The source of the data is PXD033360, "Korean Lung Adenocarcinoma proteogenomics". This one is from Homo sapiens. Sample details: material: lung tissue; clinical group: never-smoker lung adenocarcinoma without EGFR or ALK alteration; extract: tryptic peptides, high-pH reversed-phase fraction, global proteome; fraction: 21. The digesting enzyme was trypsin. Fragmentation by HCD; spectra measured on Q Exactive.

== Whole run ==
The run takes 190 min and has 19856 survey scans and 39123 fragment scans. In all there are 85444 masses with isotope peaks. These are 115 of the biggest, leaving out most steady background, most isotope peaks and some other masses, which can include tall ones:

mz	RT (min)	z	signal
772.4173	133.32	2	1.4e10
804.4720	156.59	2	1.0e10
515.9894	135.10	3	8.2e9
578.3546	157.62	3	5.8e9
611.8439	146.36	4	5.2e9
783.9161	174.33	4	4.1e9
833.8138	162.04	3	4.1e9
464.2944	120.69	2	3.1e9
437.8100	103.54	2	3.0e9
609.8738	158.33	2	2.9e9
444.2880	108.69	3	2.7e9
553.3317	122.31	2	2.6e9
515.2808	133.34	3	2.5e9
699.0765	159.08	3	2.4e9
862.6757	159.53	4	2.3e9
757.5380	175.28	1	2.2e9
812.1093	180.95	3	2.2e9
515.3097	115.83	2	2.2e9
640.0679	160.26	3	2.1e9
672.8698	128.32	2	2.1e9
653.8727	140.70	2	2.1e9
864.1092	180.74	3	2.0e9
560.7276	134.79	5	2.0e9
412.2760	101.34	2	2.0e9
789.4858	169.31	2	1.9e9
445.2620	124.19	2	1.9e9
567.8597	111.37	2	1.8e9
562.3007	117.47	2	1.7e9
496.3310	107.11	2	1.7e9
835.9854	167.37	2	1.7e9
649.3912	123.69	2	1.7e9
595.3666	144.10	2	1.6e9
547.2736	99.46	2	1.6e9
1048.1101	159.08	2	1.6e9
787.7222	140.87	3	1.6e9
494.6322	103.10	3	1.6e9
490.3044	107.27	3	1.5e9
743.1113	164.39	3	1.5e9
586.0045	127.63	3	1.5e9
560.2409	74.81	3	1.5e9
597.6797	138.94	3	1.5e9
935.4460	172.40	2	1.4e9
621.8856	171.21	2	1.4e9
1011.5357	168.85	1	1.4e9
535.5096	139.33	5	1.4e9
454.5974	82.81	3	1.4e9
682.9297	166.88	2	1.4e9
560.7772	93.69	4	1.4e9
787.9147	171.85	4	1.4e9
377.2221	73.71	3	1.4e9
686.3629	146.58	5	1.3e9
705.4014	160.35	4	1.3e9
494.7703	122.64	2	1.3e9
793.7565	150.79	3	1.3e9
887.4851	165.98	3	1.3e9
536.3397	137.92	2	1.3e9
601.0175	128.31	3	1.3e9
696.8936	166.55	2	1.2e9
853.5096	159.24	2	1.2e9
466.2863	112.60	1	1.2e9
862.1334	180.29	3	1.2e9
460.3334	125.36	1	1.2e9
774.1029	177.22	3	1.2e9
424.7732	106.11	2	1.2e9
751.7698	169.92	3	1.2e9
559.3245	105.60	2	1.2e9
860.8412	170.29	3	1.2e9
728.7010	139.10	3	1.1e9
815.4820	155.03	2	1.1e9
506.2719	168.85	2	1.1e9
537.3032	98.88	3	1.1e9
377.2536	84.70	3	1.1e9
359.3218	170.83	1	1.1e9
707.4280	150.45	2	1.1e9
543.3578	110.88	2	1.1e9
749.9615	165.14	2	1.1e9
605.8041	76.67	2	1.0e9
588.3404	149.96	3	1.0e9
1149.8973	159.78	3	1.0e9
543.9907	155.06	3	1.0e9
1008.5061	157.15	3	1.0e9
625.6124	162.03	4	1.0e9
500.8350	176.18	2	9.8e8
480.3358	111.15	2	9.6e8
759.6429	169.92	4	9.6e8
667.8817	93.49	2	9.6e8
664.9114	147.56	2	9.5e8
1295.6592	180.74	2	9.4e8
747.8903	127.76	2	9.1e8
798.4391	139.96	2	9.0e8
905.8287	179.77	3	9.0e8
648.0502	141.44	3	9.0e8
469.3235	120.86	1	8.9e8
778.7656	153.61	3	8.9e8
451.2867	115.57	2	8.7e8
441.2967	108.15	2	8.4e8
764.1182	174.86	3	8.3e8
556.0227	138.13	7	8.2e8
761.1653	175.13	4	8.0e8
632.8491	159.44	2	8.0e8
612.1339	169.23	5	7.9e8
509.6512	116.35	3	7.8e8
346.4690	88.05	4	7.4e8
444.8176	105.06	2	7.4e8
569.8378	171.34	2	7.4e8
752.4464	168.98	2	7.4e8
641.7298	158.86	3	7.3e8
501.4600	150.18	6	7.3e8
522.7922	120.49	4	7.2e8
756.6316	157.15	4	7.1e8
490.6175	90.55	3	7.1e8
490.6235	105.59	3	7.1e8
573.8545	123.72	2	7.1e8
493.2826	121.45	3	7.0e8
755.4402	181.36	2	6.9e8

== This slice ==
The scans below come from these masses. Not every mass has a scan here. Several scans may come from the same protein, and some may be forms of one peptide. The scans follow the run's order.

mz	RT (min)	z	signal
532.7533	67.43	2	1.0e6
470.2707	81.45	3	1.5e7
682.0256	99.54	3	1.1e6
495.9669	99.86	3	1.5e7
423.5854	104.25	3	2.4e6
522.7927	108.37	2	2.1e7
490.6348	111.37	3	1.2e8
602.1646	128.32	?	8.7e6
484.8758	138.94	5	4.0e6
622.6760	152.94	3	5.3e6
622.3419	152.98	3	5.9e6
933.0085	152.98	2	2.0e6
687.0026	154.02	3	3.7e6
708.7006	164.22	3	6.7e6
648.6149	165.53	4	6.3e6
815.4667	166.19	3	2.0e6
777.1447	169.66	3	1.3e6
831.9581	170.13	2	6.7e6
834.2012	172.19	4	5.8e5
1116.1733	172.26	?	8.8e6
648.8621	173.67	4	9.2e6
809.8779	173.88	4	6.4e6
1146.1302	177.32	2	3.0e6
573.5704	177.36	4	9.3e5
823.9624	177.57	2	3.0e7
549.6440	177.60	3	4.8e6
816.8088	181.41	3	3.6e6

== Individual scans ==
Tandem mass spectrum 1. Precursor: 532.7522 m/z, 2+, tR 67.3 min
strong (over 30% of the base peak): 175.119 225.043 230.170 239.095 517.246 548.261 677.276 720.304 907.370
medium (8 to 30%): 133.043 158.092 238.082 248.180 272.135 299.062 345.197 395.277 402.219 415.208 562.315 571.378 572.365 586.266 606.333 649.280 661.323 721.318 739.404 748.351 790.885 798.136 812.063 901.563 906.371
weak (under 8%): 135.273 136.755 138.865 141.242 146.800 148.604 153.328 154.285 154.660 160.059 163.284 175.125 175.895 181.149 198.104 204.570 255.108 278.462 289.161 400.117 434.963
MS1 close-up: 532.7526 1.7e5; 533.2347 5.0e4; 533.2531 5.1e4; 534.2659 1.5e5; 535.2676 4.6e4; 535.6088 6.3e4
Peptide candidates:
1. (+229.16)-DGDC(+57.02)VNR - 99%
Peak labels: y1 (175.119), y2 (289.161), y4 (548.261), y6 (720.304), b1 (345.197), b2 (402.219), b3 (517.246), b4 (677.276), y1-NH3 (158.092), y2-NH3 (272.135), a4 (649.280), imm. C(cam) (133.043), whole tag (230.170)

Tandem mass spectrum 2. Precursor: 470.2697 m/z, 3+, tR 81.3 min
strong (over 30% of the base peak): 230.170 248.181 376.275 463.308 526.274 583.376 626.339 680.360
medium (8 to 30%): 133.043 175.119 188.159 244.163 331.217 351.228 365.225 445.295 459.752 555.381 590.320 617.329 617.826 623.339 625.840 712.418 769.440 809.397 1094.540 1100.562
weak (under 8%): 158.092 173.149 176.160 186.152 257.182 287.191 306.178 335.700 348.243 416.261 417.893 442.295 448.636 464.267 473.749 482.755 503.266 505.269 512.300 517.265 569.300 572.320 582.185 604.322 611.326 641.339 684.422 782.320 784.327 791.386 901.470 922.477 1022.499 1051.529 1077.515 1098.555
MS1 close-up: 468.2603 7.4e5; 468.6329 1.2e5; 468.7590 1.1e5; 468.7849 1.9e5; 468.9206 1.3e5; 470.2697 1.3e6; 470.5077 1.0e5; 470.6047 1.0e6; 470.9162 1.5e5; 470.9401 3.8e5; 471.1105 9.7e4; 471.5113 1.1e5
Peptide candidates:
1. (+229.16)-TRLEGC(+57.02)SK(+229.16) - 99%
Peak labels: y1 (376.275), y2 (463.308), y3 (623.339), y4 (680.360), y5 (809.397), y6 (922.477), b1 (331.217), b2^2 (244.163), b4^2 (365.225), b6^2 (473.749), b7^2 (517.265), y2-H2O (445.295), y5-H2O (791.386), b3-NH3 (583.376), b4-NH3 (712.418), b5-NH3 (769.440), precursor-H2O^3 (464.267), imm. C(cam) (133.043), whole tag (230.170)

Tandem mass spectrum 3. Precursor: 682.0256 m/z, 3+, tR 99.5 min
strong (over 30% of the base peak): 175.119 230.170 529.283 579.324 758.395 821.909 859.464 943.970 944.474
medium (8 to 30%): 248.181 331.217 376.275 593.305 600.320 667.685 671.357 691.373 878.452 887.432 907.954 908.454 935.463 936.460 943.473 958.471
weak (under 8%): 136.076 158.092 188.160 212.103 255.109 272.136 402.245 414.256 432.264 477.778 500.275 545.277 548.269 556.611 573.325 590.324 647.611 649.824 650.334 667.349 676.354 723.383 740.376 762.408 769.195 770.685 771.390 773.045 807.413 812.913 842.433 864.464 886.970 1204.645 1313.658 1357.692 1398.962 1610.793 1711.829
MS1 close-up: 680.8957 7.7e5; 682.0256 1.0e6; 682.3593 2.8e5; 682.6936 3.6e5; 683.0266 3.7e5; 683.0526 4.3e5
Peptide candidates:
1. (+229.16)-PSDAASEAARPATSTLNR - 99%
Peak labels: y1 (175.119), y3 (402.245), y5 (590.324), y6 (691.373), y7 (762.408), y8 (859.464), y11^2 (579.324), b2 (414.256), b3 (529.283), b4 (600.320), b5 (671.357), b6 (758.395), b7 (887.432), b8 (958.471), b10^2 (593.305), b14^2 (771.390), b15^2 (821.909), b16^2 (878.452), y1-NH3 (158.092), y2-NH3 (272.136), y8-NH3 (842.433), b6-H2O (740.376), b15-H2O^2 (812.913), precursor-NH3^3 (676.354), whole tag (230.170)

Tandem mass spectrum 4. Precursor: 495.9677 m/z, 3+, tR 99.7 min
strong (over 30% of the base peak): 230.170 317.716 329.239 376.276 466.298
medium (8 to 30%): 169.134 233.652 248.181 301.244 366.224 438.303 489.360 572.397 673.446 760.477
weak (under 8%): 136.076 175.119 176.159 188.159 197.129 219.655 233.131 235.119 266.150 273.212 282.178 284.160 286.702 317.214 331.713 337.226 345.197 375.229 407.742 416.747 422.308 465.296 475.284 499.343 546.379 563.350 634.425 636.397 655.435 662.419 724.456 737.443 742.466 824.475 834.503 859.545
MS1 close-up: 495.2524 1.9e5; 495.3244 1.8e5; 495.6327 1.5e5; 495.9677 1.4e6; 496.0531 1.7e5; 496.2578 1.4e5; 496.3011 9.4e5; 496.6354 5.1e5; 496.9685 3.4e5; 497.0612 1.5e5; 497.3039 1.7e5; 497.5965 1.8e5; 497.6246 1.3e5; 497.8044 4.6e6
Peptide candidates:
1. (+229.16)-VHPVSTM(+15.99)IK(+229.16) - 99%
Peak labels: y1 (376.276), y2 (489.360), y3 (636.397), y4 (737.443), y5 (824.475), b1 (329.239), b2 (466.298), b2^2 (233.652), b3 (563.350), b3^2 (282.178), b4 (662.419), b4^2 (331.713), b5^2 (375.229), y3-CH4SO (572.397), y4-CH4SO (673.446), y5-CH4SO (760.477), y6-CH4SO (859.545), b5-H2O^2 (366.224), b6-H2O^2 (416.747), a1 (301.244), a2 (438.303), a4 (634.425), internal-PV-CO (169.134), internal-PV (197.129), internal-HP (235.119), internal-PVS-H2O (266.150), internal-PVS (284.160), whole tag (230.170)

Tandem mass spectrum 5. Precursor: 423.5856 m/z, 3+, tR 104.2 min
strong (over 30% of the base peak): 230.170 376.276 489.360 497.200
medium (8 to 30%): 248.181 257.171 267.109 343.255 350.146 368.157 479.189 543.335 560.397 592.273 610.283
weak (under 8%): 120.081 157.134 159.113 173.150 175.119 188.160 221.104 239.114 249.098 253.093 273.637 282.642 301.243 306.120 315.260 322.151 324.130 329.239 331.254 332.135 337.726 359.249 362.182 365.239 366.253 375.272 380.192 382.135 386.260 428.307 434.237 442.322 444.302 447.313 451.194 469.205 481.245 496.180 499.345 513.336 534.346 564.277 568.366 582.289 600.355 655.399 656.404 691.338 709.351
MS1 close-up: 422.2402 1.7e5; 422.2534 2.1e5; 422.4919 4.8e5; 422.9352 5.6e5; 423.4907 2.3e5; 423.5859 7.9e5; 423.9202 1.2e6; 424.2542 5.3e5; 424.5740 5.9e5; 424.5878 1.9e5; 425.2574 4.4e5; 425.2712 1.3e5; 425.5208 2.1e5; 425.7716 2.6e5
Peptide candidates:
1. ETHEIVALK(+229.16) - 85%
2. ETHEIVAIK(+229.16) - 10%
Mass alone cannot separate the I and L versions.
Peak labels for the leading candidate: y1 (376.276), y2 (489.360), y3 (560.397), b3 (368.157), b4 (497.200), b5 (610.283), b6 (709.351), y1-NH3 (359.249), b3-H2O (350.146), b4-H2O (479.189), b5-H2O (592.273), b6-H2O (691.338), a4 (469.205), a5 (582.289), internal-TH-H2O (221.104), internal-TH (239.114), internal-HE-H2O (249.098), internal-HE (267.109), internal-HEI-H2O (362.182), internal-HEI (380.192), internal-THEI (481.245), whole tag (230.170)

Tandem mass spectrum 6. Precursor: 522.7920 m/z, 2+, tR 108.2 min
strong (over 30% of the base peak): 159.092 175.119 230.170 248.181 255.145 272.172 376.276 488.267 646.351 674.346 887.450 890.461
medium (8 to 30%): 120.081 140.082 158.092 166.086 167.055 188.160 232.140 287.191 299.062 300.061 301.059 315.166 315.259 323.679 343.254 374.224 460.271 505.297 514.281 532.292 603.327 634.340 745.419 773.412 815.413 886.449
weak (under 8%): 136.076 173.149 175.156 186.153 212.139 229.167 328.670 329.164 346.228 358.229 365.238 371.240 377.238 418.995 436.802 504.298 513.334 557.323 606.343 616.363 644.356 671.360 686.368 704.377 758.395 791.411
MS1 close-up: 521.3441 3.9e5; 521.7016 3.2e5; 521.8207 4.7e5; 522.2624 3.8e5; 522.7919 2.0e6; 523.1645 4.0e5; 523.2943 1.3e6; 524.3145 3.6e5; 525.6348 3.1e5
Peptide candidates:
1. (+229.16)-GSNWVPR - 99%
Peak labels: y1 (175.119), y2 (272.172), y3 (371.240), y4 (557.323), y5 (671.360), y6 (758.395), b1 (287.191), b2 (374.224), b3 (488.267), b4 (674.346), b5 (773.412), y1-NH3 (158.092), y2-NH3 (255.145), a2 (346.228), a3 (460.271), a4 (646.351), a5 (745.419), precursor-NH3^2 (514.281), imm. W (159.092), whole tag (230.170)

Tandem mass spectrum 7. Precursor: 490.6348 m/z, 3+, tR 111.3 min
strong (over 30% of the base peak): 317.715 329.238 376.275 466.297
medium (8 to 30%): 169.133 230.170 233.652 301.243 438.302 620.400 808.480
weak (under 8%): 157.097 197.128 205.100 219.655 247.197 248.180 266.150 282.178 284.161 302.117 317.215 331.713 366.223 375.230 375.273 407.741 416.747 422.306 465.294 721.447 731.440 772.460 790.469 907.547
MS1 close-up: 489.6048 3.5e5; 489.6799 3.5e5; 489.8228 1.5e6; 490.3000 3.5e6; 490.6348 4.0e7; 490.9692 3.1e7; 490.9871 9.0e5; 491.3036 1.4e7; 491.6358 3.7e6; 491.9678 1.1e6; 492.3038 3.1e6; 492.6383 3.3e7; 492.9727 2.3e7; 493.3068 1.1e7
Against scan 4, this peptide measures about 16.00 Da lighter. Recurring here: that scan's b1, b2, b2^2, b3^2, b4^2, b5^2 and y1. Shifted by that mass: that scan's y3 to 620.400, y4 to 721.447, y5 to 808.480.
Peptide candidates:
1. (+229.16)-VHPVSTMIK(+229.16) - 99%
Peak labels: y1 (376.275), y3 (620.400), y4 (721.447), y5 (808.480), y6 (907.547), b1 (329.238), b2 (466.297), b2^2 (233.652), b3^2 (282.178), b4^2 (331.713), b5^2 (375.230), y5-H2O (790.469), b5-H2O (731.440), b5-H2O^2 (366.223), b6-H2O^2 (416.747), a1 (301.243), a2 (438.302), internal-PV-CO (169.133), internal-PV (197.128), internal-PVS-H2O (266.150), internal-PVS (284.161), whole tag (230.170)

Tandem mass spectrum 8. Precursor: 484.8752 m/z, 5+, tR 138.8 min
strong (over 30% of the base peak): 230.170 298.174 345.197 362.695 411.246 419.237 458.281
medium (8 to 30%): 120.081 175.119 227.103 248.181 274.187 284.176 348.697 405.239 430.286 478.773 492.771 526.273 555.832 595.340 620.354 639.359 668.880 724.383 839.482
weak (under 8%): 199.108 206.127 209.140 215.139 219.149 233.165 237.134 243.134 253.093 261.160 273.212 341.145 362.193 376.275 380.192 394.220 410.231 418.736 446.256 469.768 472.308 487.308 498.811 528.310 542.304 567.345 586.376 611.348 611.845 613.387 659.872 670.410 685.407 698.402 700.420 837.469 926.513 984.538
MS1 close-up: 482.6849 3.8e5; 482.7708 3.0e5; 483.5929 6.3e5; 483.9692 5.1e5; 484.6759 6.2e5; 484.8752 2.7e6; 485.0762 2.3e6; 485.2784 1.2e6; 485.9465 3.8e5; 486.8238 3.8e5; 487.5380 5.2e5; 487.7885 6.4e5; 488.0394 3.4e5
Peptide candidates:
1. (+229.16)-DIHELFVPENK(+229.16)LDHVR via the M+1 peak - 99%
Peak labels: y1 (175.119), y2 (274.187), y3 (411.246), y3^2 (206.127), y4 (526.273), y5 (639.359), y6^2 (498.811), y7^2 (555.832), y8^2 (620.354), y9^2 (668.880), y9^3 (446.256), b1 (345.197), b2 (458.281), b3 (595.340), b3^2 (298.174), b4 (724.383), b4^2 (362.695), b5 (837.469), b5^2 (419.237), b6 (984.538), b6^2 (492.771), b7^2 (542.304), y3-NH3 (394.220), y8-H2O^2 (611.348), y8-NH3^2 (611.845), y9-H2O^2 (659.872), y12-H2O^2 (839.482), b5-H2O^2 (410.231), a2 (430.286), a3 (567.345), internal-PE-CO (199.108), internal-HV-CO (209.140), internal-EL-CO (215.139), internal-PE (227.103), internal-LF-CO (233.165), internal-HV (237.134), internal-EL (243.134), internal-DH (253.093), internal-LF (261.160), internal-PEN (341.145), internal-IHE (380.192), internal-NK(+229.16) (472.308), internal-K(+229.16)LD (586.376), internal-PENK(+229.16) (698.402), internal-NK(+229.16)LD (700.420), internal-PENK(+229.16)LD (926.513), imm. F (120.081), whole tag (230.170)

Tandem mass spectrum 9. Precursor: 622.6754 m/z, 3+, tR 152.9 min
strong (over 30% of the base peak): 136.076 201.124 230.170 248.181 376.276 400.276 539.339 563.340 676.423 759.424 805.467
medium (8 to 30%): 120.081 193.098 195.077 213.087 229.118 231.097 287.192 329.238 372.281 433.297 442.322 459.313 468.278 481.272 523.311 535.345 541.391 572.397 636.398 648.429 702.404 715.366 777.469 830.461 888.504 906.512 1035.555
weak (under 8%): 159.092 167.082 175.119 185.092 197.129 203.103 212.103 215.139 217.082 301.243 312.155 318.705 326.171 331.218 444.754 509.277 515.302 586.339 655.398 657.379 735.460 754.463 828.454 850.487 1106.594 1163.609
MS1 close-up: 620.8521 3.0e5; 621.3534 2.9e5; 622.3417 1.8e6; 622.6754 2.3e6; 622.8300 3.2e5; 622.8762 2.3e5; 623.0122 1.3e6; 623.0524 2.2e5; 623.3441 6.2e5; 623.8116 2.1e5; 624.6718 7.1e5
Peptide candidates:
1. (+229.16)-GLYLETEAGYYK(+229.16) via the M+1 peak - 99%
Peak labels: y1 (376.276), y2 (539.339), y3 (702.404), y4 (759.424), y5 (830.461), b1 (287.192), b2 (400.276), b3 (563.340), b4 (676.423), b5 (805.467), b6 (906.512), b7 (1035.555), b8 (1106.594), b9 (1163.609), b6-H2O (888.504), a2 (372.281), a3 (535.345), a4 (648.429), a5 (777.469), internal-ET-CO (203.103), internal-ET-H2O (213.087), internal-ET (231.097), imm. Y (136.076), whole tag (230.170)

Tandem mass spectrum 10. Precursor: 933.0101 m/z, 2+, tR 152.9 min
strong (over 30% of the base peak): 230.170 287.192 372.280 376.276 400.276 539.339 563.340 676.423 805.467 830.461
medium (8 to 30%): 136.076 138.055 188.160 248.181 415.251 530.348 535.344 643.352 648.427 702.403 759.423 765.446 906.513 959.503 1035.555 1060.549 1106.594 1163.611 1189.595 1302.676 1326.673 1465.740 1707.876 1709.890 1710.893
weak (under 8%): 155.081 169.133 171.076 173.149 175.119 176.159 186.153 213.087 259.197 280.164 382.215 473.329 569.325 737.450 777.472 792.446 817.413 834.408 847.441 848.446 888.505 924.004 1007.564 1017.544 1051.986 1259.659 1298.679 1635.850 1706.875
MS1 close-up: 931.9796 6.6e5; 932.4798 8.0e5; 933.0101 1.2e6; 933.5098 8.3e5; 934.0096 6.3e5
Peptide candidates:
1. (+229.16)-GLYLETEAGYYK(+229.16) - 99%
Peak labels: y1 (376.276), y2 (539.339), y3 (702.403), y4 (759.423), y5 (830.461), y6 (959.503), y7 (1060.549), y8 (1189.595), y9 (1302.676), y10 (1465.740), b1 (287.192), b2 (400.276), b3 (563.340), b4 (676.423), b5 (805.467), b6 (906.513), b7 (1035.555), b8 (1106.594), b9 (1163.611), b10 (1326.673), b6-H2O (888.505), b7-H2O (1017.544), a1 (259.197), a2 (372.280), a3 (535.344), a4 (648.427), a5 (777.472), a7 (1007.564), a10 (1298.679), precursor-H2O^2 (924.004), imm. Y (136.076), whole tag (230.170)

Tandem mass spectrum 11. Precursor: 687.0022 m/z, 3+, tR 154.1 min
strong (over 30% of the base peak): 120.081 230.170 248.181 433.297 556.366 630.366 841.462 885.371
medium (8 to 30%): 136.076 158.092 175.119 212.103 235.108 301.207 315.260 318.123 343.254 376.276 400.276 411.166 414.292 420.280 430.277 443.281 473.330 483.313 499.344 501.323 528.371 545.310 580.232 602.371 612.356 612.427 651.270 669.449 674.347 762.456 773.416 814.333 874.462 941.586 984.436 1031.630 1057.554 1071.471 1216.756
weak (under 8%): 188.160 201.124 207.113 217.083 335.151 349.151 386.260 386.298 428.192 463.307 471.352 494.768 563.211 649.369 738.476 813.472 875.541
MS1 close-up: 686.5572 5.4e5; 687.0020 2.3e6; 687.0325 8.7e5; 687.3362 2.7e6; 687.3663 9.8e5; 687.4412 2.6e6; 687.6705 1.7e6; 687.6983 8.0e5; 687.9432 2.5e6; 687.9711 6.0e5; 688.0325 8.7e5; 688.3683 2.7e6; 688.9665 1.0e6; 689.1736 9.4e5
Peptide candidates:
1. (+229.16)-AISEPNFSVAYANMC(+57.02)R - 99%
Peak labels: y1 (175.119), y2 (335.151), y4 (580.232), y5 (651.270), y6 (814.333), y7 (885.371), y8 (984.436), y9 (1071.471), b1 (301.207), b2 (414.292), b3 (501.323), b4 (630.366), b6 (841.462), y1-NH3 (158.092), y2-NH3 (318.123), y4-NH3 (563.211), b3-H2O (483.313), b4-H2O (612.356), b8-H2O (1057.554), a2 (386.298), a3 (473.330), a4 (602.371), a6 (813.472), internal-IS (201.124), internal-FS-CO (207.113), internal-PN (212.103), internal-SE (217.083), internal-FS (235.108), internal-NFS (349.151), imm. F (120.081), imm. Y (136.076), whole tag (230.170)

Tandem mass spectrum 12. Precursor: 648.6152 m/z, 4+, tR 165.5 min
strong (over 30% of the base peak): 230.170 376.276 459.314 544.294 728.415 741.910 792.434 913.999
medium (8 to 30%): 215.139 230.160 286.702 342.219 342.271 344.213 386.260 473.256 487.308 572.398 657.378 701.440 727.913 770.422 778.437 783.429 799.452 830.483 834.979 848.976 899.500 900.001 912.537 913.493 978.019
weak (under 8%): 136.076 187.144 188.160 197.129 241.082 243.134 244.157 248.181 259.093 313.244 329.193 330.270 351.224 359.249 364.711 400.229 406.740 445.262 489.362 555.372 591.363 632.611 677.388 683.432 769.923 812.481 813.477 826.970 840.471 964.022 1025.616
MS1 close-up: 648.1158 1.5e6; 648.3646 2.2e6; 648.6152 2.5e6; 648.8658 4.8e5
Peptide candidates:
1. (+229.16)-NEALAALLRDGETLEELM(+15.99)K(+229.16) via the M+1 peak - 90%
Peak labels: y1 (376.276), b1 (344.213), b2 (473.256), b3 (544.294), b4 (657.378), b5 (728.415), b6 (799.452), b7 (912.537), b8 (1025.616), b9^2 (591.363), b11^2 (677.388), b12^2 (741.910), b13^2 (792.434), b14^2 (848.976), b15^2 (913.493), b16^2 (978.019), y1-NH3 (359.249), y2-CH4SO (459.314), y3-CH4SO (572.398), y4-CH4SO (701.440), y5-CH4SO (830.483), b13-H2O^2 (783.429), b14-NH3^2 (840.471), a2 (445.262), internal-TL-CO (187.144), internal-TL-H2O (197.129), internal-TL (215.139), internal-EE-H2O (241.082), internal-LE (243.134), internal-EE (259.093), whole tag (230.170), b15^2 iso1 (913.999)

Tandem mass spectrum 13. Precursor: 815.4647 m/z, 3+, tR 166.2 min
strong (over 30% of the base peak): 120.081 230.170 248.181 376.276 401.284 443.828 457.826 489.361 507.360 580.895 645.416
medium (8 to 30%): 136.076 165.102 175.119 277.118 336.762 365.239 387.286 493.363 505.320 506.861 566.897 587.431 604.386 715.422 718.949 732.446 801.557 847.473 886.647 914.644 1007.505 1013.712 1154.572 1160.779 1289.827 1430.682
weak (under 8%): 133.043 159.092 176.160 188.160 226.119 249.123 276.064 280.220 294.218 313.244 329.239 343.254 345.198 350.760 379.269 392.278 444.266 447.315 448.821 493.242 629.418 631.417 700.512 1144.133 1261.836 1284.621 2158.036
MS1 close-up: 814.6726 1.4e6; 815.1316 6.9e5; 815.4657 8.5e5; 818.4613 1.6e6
Peptide candidates:
1. (+229.16)-K(+229.16)LTLVFEFC(+57.02)DQDLK(+229.16) via the M+1 peak - 99%
Peak labels: y1 (376.276), y2 (489.361), y3 (604.386), y4 (732.446), y5 (847.473), y6 (1007.505), y7 (1154.572), y9 (1430.682), b1 (587.431), b1^2 (294.218), b2 (700.512), b2^2 (350.760), b3 (801.557), b3^2 (401.284), b4 (914.644), b4^2 (457.826), b5 (1013.712), b5^2 (507.360), b6 (1160.779), b6^2 (580.895), b7 (1289.827), b7^2 (645.416), b8^2 (718.949), y4-NH3 (715.422), b3-H2O^2 (392.278), b4-H2O^2 (448.821), a4 (886.647), a7 (1261.836), internal-FE-CO (249.123), internal-C(+57.02)D (276.064), internal-FE (277.118), imm. F (120.081), imm. C(cam) (133.043), whole tag (230.170)

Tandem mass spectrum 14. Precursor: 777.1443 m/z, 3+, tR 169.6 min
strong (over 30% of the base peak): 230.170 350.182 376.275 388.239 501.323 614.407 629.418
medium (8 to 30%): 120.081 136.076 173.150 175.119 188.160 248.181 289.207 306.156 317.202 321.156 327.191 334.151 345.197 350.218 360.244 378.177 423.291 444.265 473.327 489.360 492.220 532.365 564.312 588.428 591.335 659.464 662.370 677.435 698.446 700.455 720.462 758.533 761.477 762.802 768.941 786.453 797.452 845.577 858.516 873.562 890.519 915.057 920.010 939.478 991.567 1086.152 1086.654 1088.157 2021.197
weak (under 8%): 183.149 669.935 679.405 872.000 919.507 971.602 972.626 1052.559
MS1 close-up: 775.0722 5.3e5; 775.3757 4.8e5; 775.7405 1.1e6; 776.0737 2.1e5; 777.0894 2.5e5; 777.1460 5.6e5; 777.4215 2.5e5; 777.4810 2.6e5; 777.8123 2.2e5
Peptide candidates:
1. (+229.16)-SAIIFETPLRVDVAVLK(+229.16) - 99%
Peak labels: y1 (376.275), y2 (489.360), y3 (588.428), y4 (659.464), y5 (758.533), y6 (873.562), y7 (972.626), y10^2 (669.935), y11^2 (720.462), y13^2 (858.516), y14^2 (915.057), y15^2 (971.602), b1 (317.202), b2 (388.239), b3 (501.323), b4 (614.407), b5 (761.477), b6 (890.519), b7 (991.567), b10^2 (679.405), b12^2 (786.453), a1 (289.207), a2 (360.244), a3 (473.327), imm. F (120.081), whole tag (230.170)

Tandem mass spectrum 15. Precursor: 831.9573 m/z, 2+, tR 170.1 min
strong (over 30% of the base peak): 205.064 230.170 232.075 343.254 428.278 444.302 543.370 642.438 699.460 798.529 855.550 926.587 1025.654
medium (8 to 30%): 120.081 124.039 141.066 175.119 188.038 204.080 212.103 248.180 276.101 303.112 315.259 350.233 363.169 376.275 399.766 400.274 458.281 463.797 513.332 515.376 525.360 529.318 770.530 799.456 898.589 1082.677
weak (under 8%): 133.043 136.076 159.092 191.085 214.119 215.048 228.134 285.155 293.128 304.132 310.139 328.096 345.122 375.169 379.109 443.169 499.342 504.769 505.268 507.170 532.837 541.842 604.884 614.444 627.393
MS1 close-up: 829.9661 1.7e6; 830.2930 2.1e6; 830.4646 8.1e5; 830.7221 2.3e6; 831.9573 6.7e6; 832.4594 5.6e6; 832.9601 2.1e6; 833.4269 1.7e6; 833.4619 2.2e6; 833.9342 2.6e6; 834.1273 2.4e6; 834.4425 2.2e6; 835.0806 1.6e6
Peptide candidates:
1. (+229.16)-ITVVGVGAVGM(+15.99)AC(+57.02)AI - 99%
Peak labels: y3 (363.169), b1 (343.254), b2 (444.302), b3 (543.370), b4 (642.438), b5 (699.460), b6 (798.529), b7 (855.550), b8 (926.587), b9 (1025.654), b10 (1082.677), b3-H2O (525.360), a1 (315.259), a3 (515.376), a4 (614.444), a6 (770.530), a8 (898.589), internal-AC(+57.02)-CO (204.080), internal-GM(+15.99) (205.064), internal-GVG (214.119), internal-VGA (228.134), internal-AC(+57.02) (232.075), internal-GM(+15.99)A (276.101), internal-GVGA (285.155), internal-AC(+57.02)A (303.112), internal-VGM(+15.99) (304.132), internal-AVGM(+15.99) (375.169), internal-M(+15.99)AC(+57.02) (379.109), imm. C(cam) (133.043), whole tag (230.170)

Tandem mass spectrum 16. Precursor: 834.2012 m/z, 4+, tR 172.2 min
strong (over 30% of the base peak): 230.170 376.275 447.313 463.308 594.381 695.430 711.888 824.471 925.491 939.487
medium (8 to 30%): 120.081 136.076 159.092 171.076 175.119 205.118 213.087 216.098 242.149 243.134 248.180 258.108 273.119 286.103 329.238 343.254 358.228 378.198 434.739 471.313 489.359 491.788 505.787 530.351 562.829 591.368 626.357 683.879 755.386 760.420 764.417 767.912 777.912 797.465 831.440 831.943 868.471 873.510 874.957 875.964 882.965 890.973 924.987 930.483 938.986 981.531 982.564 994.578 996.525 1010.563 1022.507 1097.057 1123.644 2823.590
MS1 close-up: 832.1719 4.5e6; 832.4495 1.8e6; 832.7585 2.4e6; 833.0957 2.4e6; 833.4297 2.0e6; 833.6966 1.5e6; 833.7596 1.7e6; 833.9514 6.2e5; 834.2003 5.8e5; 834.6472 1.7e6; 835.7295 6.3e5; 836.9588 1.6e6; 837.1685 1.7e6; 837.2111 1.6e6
Peptide candidates:
1. (+229.16)-LGVTC(+57.02)IHIQNGMNLQTLSQGLETFAK(+229.16) via the M+2 peak - 55%
2. (+229.16)-LGVTC(+57.02)IHIQNGMNLQTLSQ(+0.98)GLETFAK(+229.16) via the M+1 peak - 15%
3. (+229.16)-LGVTC(+57.02)IHIQN(+0.98)GMNLQTLSQGLETFAK(+229.16) via the M+1 peak - 10%
4. (+229.16)-LGVTC(+57.02)IHIQNGMNLQ(+0.98)TLSQGLETFAK(+229.16) via the M+1 peak - 10%
A deamidated peptide is hard to tell from a heavier isotope of the unmodified one.
Peak labels for the leading candidate: y1 (376.275), y2 (447.313), y3 (594.381), y4 (695.430), y5 (824.471), y7 (994.578), b1 (343.254), b5 (760.420), b6 (873.510), b7 (1010.563), b7^2 (505.787), b8 (1123.644), b9^2 (626.357), b11^2 (711.888), b14^2 (890.973), y12-NH3^2 (767.912), b16-H2O^2 (996.525), a7 (982.564), internal-SQ (216.098), internal-IQ (242.149), internal-LE (243.134), internal-SQG (273.119), imm. F (120.081), whole tag (230.170)

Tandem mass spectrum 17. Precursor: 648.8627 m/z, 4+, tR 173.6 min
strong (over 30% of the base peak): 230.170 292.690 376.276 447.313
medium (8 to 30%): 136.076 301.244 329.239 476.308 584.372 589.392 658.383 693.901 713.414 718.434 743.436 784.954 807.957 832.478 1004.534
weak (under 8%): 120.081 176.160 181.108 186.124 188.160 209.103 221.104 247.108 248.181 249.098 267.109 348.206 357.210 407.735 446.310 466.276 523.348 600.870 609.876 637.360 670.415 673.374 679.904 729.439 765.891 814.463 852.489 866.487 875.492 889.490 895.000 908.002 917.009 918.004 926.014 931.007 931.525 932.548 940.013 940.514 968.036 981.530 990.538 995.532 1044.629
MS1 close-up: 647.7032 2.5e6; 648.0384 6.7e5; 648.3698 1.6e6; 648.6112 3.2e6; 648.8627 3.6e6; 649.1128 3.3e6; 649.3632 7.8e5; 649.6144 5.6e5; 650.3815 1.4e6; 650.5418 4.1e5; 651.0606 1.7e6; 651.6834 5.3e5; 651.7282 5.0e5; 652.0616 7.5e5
Peptide candidates:
1. (+229.16)-VFLENVIWYAVTNTEHAK(+229.16) - 99%
Peak labels: y1 (376.276), y2 (447.313), y3 (584.372), y3^2 (292.690), y4 (713.414), y4^2 (357.210), y5 (814.463), y5^2 (407.735), b1 (329.239), b2 (476.308), b3 (589.392), b4 (718.434), b5 (832.478), b7 (1044.629), y4-H2O^2 (348.206), a1 (301.244), internal-HA-CO (181.108), internal-HA (209.103), internal-EH-H2O (249.098), internal-EH (267.109), imm. F (120.081), imm. Y (136.076), whole tag (230.170)

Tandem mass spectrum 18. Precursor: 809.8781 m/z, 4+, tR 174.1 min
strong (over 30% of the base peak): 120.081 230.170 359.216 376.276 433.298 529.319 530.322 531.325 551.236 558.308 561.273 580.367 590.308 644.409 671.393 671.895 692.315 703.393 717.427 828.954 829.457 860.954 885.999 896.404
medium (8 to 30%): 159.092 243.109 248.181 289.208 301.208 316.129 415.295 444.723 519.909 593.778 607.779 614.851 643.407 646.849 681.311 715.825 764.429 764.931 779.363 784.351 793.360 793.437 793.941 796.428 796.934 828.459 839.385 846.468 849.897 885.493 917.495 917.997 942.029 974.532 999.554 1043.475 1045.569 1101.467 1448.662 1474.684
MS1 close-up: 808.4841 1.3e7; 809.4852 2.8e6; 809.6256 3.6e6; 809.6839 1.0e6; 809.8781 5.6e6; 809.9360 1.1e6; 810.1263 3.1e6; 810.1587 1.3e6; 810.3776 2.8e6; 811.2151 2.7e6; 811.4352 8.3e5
Peptide candidates:
1. (+229.16)-EGSGGGGGM(+15.99)DDIFSHIFGGGLFGFMGNQSR - 60%
Peak labels: y5 (561.273), y6 (692.315), y7 (839.385), y8 (896.404), y9 (1043.475), y14 (1474.684), b1 (359.216), b11-CH4SO (1101.467), imm. F (120.081), whole tag (230.170)

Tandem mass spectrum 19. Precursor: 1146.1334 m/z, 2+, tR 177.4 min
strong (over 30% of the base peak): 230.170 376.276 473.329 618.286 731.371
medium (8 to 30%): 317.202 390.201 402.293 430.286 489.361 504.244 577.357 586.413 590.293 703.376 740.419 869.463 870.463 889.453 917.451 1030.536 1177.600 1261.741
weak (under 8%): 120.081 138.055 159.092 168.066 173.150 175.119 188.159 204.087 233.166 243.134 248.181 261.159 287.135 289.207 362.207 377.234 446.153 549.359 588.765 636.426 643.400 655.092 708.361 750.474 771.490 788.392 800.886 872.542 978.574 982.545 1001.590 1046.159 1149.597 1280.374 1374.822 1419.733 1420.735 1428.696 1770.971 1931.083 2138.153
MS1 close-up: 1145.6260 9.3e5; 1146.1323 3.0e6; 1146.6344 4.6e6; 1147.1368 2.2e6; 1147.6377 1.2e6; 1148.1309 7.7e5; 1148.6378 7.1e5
Peptide candidates:
1. (+229.16)-C(+57.02)NNLWLFLETGQLPK(+229.16) - 99%
Peak labels: y1 (376.276), y2 (473.329), y3 (586.413), y5 (771.490), y6 (872.542), y7 (1001.590), y9 (1261.741), y10 (1374.822), b1 (390.201), b2 (504.244), b3 (618.286), b4 (731.371), b5 (917.451), b6 (1030.536), b7 (1177.600), b9 (1419.733), a1 (362.207), a3 (590.293), a4 (703.376), a5 (889.453), internal-LF-CO (233.166), internal-LE (243.134), internal-LF (261.159), internal-TGQ (287.135), imm. F (120.081), imm. W (159.092), whole tag (230.170), b9 iso1 (1420.735)

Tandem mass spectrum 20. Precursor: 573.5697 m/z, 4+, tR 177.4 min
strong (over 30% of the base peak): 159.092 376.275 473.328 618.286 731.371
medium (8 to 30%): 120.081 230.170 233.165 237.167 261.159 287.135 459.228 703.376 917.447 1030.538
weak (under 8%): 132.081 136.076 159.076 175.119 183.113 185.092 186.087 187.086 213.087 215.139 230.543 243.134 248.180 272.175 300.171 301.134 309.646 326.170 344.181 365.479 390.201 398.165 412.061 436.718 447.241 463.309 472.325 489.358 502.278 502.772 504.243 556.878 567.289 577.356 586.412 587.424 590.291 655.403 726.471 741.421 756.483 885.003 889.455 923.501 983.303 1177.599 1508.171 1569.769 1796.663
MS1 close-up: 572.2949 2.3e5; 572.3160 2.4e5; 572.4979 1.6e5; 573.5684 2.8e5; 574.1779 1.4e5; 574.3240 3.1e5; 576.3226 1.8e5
Same neutral mass as scan 19, in a different charge state and at about the same time. Recurring here: scan 19's b3, b4, b5, b6, b7, y1, y2 and y3.
Peptide candidates:
1. (+229.16)-C(+57.02)NNLWLFLETGQLPK(+229.16) - 99%
Peak labels: y1 (376.275), y2 (473.328), y2^2 (237.167), y3 (586.412), b1 (390.201), b2 (504.243), b3 (618.286), b4 (731.371), b5 (917.447), b6 (1030.538), b7 (1177.599), a3 (590.291), a4 (703.376), a5 (889.455), internal-TG (159.076), internal-GQ (186.087), internal-LE-CO (215.139), internal-LF-CO (233.165), internal-LE (243.134), internal-LF (261.159), internal-LW-CO (272.175), internal-TGQ (287.135), internal-LW (300.171), internal-LET-H2O (326.170), internal-LET (344.181), internal-WLF (447.241), imm. F (120.081), imm. W (159.092), whole tag (230.170)

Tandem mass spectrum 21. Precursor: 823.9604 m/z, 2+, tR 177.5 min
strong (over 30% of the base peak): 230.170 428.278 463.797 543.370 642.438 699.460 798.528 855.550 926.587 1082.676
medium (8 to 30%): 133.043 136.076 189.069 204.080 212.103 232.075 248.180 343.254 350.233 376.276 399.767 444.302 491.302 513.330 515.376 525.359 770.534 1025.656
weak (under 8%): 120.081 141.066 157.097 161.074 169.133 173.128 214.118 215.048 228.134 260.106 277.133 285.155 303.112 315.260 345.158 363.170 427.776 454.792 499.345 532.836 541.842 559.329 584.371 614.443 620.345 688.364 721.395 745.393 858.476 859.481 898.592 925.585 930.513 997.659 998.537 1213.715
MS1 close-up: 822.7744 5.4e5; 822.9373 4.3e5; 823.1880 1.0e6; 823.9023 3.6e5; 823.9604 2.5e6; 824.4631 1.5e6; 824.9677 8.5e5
Compared with scan 15, the neutral mass is about 15.99 Da lighter. Recurring here: that scan's b4, b5, b6, b7, b8, b9, b10 and y3.
Peptide candidates:
1. (+229.16)-ITVVGVGAVGMAC(+57.02)AI - 99%
Peak labels: y3 (363.170), b1 (343.254), b2 (444.302), b3 (543.370), b4 (642.438), b5 (699.460), b6 (798.528), b7 (855.550), b8 (926.587), b9 (1025.656), b10 (1082.676), b11 (1213.715), y3-H2O (345.158), b3-H2O (525.359), a1 (315.260), a3 (515.376), a4 (614.443), a6 (770.534), a8 (898.592), a9 (997.659), internal-VG (157.097), internal-GM-CO (161.074), internal-GM (189.069), internal-AC(+57.02)-CO (204.080), internal-GVG (214.118), internal-VGA (228.134), internal-AC(+57.02) (232.075), internal-GMA (260.106), internal-GVGA (285.155), internal-AC(+57.02)A (303.112), imm. C(cam) (133.043), whole tag (230.170)

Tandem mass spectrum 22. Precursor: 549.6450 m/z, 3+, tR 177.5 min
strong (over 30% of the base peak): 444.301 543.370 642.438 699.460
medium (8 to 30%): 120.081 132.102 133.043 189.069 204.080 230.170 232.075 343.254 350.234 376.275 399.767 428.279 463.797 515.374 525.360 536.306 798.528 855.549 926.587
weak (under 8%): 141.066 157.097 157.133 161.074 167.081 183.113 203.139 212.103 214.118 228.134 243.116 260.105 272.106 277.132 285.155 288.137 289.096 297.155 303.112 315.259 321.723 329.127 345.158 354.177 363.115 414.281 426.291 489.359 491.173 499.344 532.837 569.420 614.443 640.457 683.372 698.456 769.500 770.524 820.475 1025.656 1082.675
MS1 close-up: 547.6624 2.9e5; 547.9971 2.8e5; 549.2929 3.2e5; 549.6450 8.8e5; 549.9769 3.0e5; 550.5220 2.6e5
The same neutral mass as scan 21, at another charge and at about the same time. Recurring here: that scan's b3, b4, b5, b6, b7, b8, b9 and b10.
Peptide candidates:
1. (+229.16)-ITVVGVGAVGMAC(+57.02)AI - 99%
Peak labels: y1 (132.102), y2 (203.139), b1 (343.254), b2 (444.301), b3 (543.370), b4 (642.438), b5 (699.460), b6 (798.528), b7 (855.549), b8 (926.587), b9 (1025.656), b10 (1082.675), y3-H2O (345.158), b2-H2O (426.291), b3-H2O (525.360), a1 (315.259), a3 (515.374), a4 (614.443), internal-VG (157.097), internal-GM-CO (161.074), internal-GM (189.069), internal-AC(+57.02)-CO (204.080), internal-GVG (214.118), internal-VGA (228.134), internal-AC(+57.02) (232.075), internal-GMA (260.105), internal-GVGA (285.155), internal-VGM (288.137), internal-AC(+57.02)A (303.112), internal-MAC(+57.02) (363.115), imm. C(cam) (133.043), whole tag (230.170)

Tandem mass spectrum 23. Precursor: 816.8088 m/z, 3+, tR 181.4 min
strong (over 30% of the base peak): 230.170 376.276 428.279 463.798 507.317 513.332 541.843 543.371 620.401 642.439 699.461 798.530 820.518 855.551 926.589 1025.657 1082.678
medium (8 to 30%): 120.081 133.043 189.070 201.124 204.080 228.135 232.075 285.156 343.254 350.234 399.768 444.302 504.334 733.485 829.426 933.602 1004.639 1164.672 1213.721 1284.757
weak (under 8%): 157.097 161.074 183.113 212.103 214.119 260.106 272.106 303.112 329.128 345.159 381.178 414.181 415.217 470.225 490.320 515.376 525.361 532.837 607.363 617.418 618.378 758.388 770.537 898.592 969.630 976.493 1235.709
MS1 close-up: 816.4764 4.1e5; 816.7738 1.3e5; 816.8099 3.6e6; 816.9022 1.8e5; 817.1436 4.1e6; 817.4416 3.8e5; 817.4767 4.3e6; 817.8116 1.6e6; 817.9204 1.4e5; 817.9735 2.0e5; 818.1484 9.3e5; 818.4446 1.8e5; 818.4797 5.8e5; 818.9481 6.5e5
Compared with scan 22, this peptide measures about 801.49 Da heavier. Shared peaks include that scan's b3, b4, b5, b6, b7, b8, b9 and b10. Shifted by that mass: that scan's y1 to 933.602 (y6 here), y2 to 1004.639 (y7 here).
Peptide candidates:
1. (+229.16)-ITVVGVGAVGMAC(+57.02)AISILMK(+229.16) - 99%
Peak labels: y1 (376.276), y2 (507.317), y3 (620.401), y4 (733.485), y5 (820.518), y6 (933.602), y7 (1004.639), y8 (1164.672), y9 (1235.709), b1 (343.254), b2 (444.302), b3 (543.371), b4 (642.439), b5 (699.461), b6 (798.530), b7 (855.551), b8 (926.589), b9 (1025.657), b10 (1082.678), b11 (1213.721), b12 (1284.757), b3-H2O (525.361), a3 (515.376), a6 (770.537), a8 (898.592), internal-VG (157.097), internal-GM-CO (161.074), internal-TV-H2O (183.113), internal-GM (189.070), internal-TV (201.124), internal-AC(+57.02)-CO (204.080), internal-GVG (214.119), internal-VGA (228.135), internal-AC(+57.02) (232.075), internal-GMA (260.106), internal-GVGA (285.156), internal-AC(+57.02)A (303.112), internal-C(+57.02)AI (345.159), imm. C(cam) (133.043), whole tag (230.170)

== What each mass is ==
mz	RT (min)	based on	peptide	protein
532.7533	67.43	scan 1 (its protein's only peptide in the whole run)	(+229.16)-DGDC(+57.02)VNR	MVK (rests on one peptide)
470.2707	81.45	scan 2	(+229.16)-TRLEGC(+57.02)SK(+229.16)	PAPSS2
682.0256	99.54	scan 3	(+229.16)-PSDAASEAARPATSTLNR	EIF4G1
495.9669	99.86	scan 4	(+229.16)-VHPVSTM(+15.99)IK(+229.16)	LDHA
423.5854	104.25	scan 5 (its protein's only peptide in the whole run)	ETHEIVALK(+229.16)	CDK5 (or a close relative) (rests on one peptide)
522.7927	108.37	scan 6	(+229.16)-GSNWVPR	EIF4G1
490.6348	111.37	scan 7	(+229.16)-VHPVSTMIK(+229.16)	LDHA
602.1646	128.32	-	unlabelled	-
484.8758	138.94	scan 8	(+229.16)-DIHELFVPENK(+229.16)LDHVR via the M+1 peak	PAPSS2
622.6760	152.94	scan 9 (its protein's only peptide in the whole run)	(+229.16)-GLYLETEAGYYK(+229.16) via the M+1 peak	VWF (rests on one peptide)
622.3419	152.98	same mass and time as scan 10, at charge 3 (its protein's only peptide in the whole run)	(+229.16)-GLYLETEAGYYK(+229.16)	VWF (rests on one peptide)
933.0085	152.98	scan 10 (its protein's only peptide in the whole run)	(+229.16)-GLYLETEAGYYK(+229.16)	VWF (rests on one peptide)
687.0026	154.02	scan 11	(+229.16)-AISEPNFSVAYANMC(+57.02)R	EIF4G1
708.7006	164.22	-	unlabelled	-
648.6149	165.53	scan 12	(+229.16)-NEALAALLRDGETLEELM(+15.99)K(+229.16) via the M+1 peak	PLS3
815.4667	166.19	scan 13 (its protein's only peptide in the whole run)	(+229.16)-K(+229.16)LTLVFEFC(+57.02)DQDLK(+229.16) via the M+1 peak	CDK5 (rests on one peptide)
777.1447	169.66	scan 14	(+229.16)-SAIIFETPLRVDVAVLK(+229.16)	EIF4G1
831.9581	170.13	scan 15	(+229.16)-ITVVGVGAVGM(+15.99)AC(+57.02)AI	LDHA
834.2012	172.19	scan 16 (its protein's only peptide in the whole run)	(+229.16)-LGVTC(+57.02)IHIQNGMNLQTLSQGLETFAK(+229.16) via the M+2 peak (uncertain)	MDP1 (rests on one peptide)
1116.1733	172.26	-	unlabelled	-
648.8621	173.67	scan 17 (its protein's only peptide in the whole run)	(+229.16)-VFLENVIWYAVTNTEHAK(+229.16)	H4C7 (rests on one peptide)
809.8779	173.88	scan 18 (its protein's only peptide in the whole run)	(+229.16)-EGSGGGGGM(+15.99)DDIFSHIFGGGLFGFMGNQSR (uncertain)	DNAJA2, if the peptide is right (rests on one peptide)
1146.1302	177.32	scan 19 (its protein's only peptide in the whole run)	(+229.16)-C(+57.02)NNLWLFLETGQLPK(+229.16)	TMEM141 (rests on one peptide)
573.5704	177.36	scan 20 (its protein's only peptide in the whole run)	(+229.16)-C(+57.02)NNLWLFLETGQLPK(+229.16)	TMEM141 (rests on one peptide)
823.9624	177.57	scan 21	(+229.16)-ITVVGVGAVGMAC(+57.02)AI	LDHA
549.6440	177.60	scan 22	(+229.16)-ITVVGVGAVGMAC(+57.02)AI	LDHA
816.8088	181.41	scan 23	(+229.16)-ITVVGVGAVGMAC(+57.02)AISILMK(+229.16)	LDHA

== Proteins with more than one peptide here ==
- Scans 2 and 8: 2 peptides of Bifunctional 3'-phosphoadenosine 5'-phosphosulfate synthase 2 (PAPSS2, O95340). These scans cover residues 223-238 and 308-315 of its 614 residues.
- Scans 3, 6, 11 and 14: 4 peptides of Eukaryotic translation initiation factor 4 gamma 1 (EIF4G1, Q04637). These scans cover residues 805-820, 987-993, 1105-1122 and 1489-1505 of its 1599 residues.
- Scans 4, 7, 15, 21, 22 and 23: 3 peptides of L-lactate dehydrogenase A chain (LDHA, P00338). These scans cover residues 23-42 and 270-278 of its 332 residues.
- Scans 5 and 13: 2 peptides of Cyclin-dependent kinase 5 (CDK5, Q00535). These scans cover residues 25-33 and 75-88 of its 292 residues. 1 of the peptides could also come from a close relative.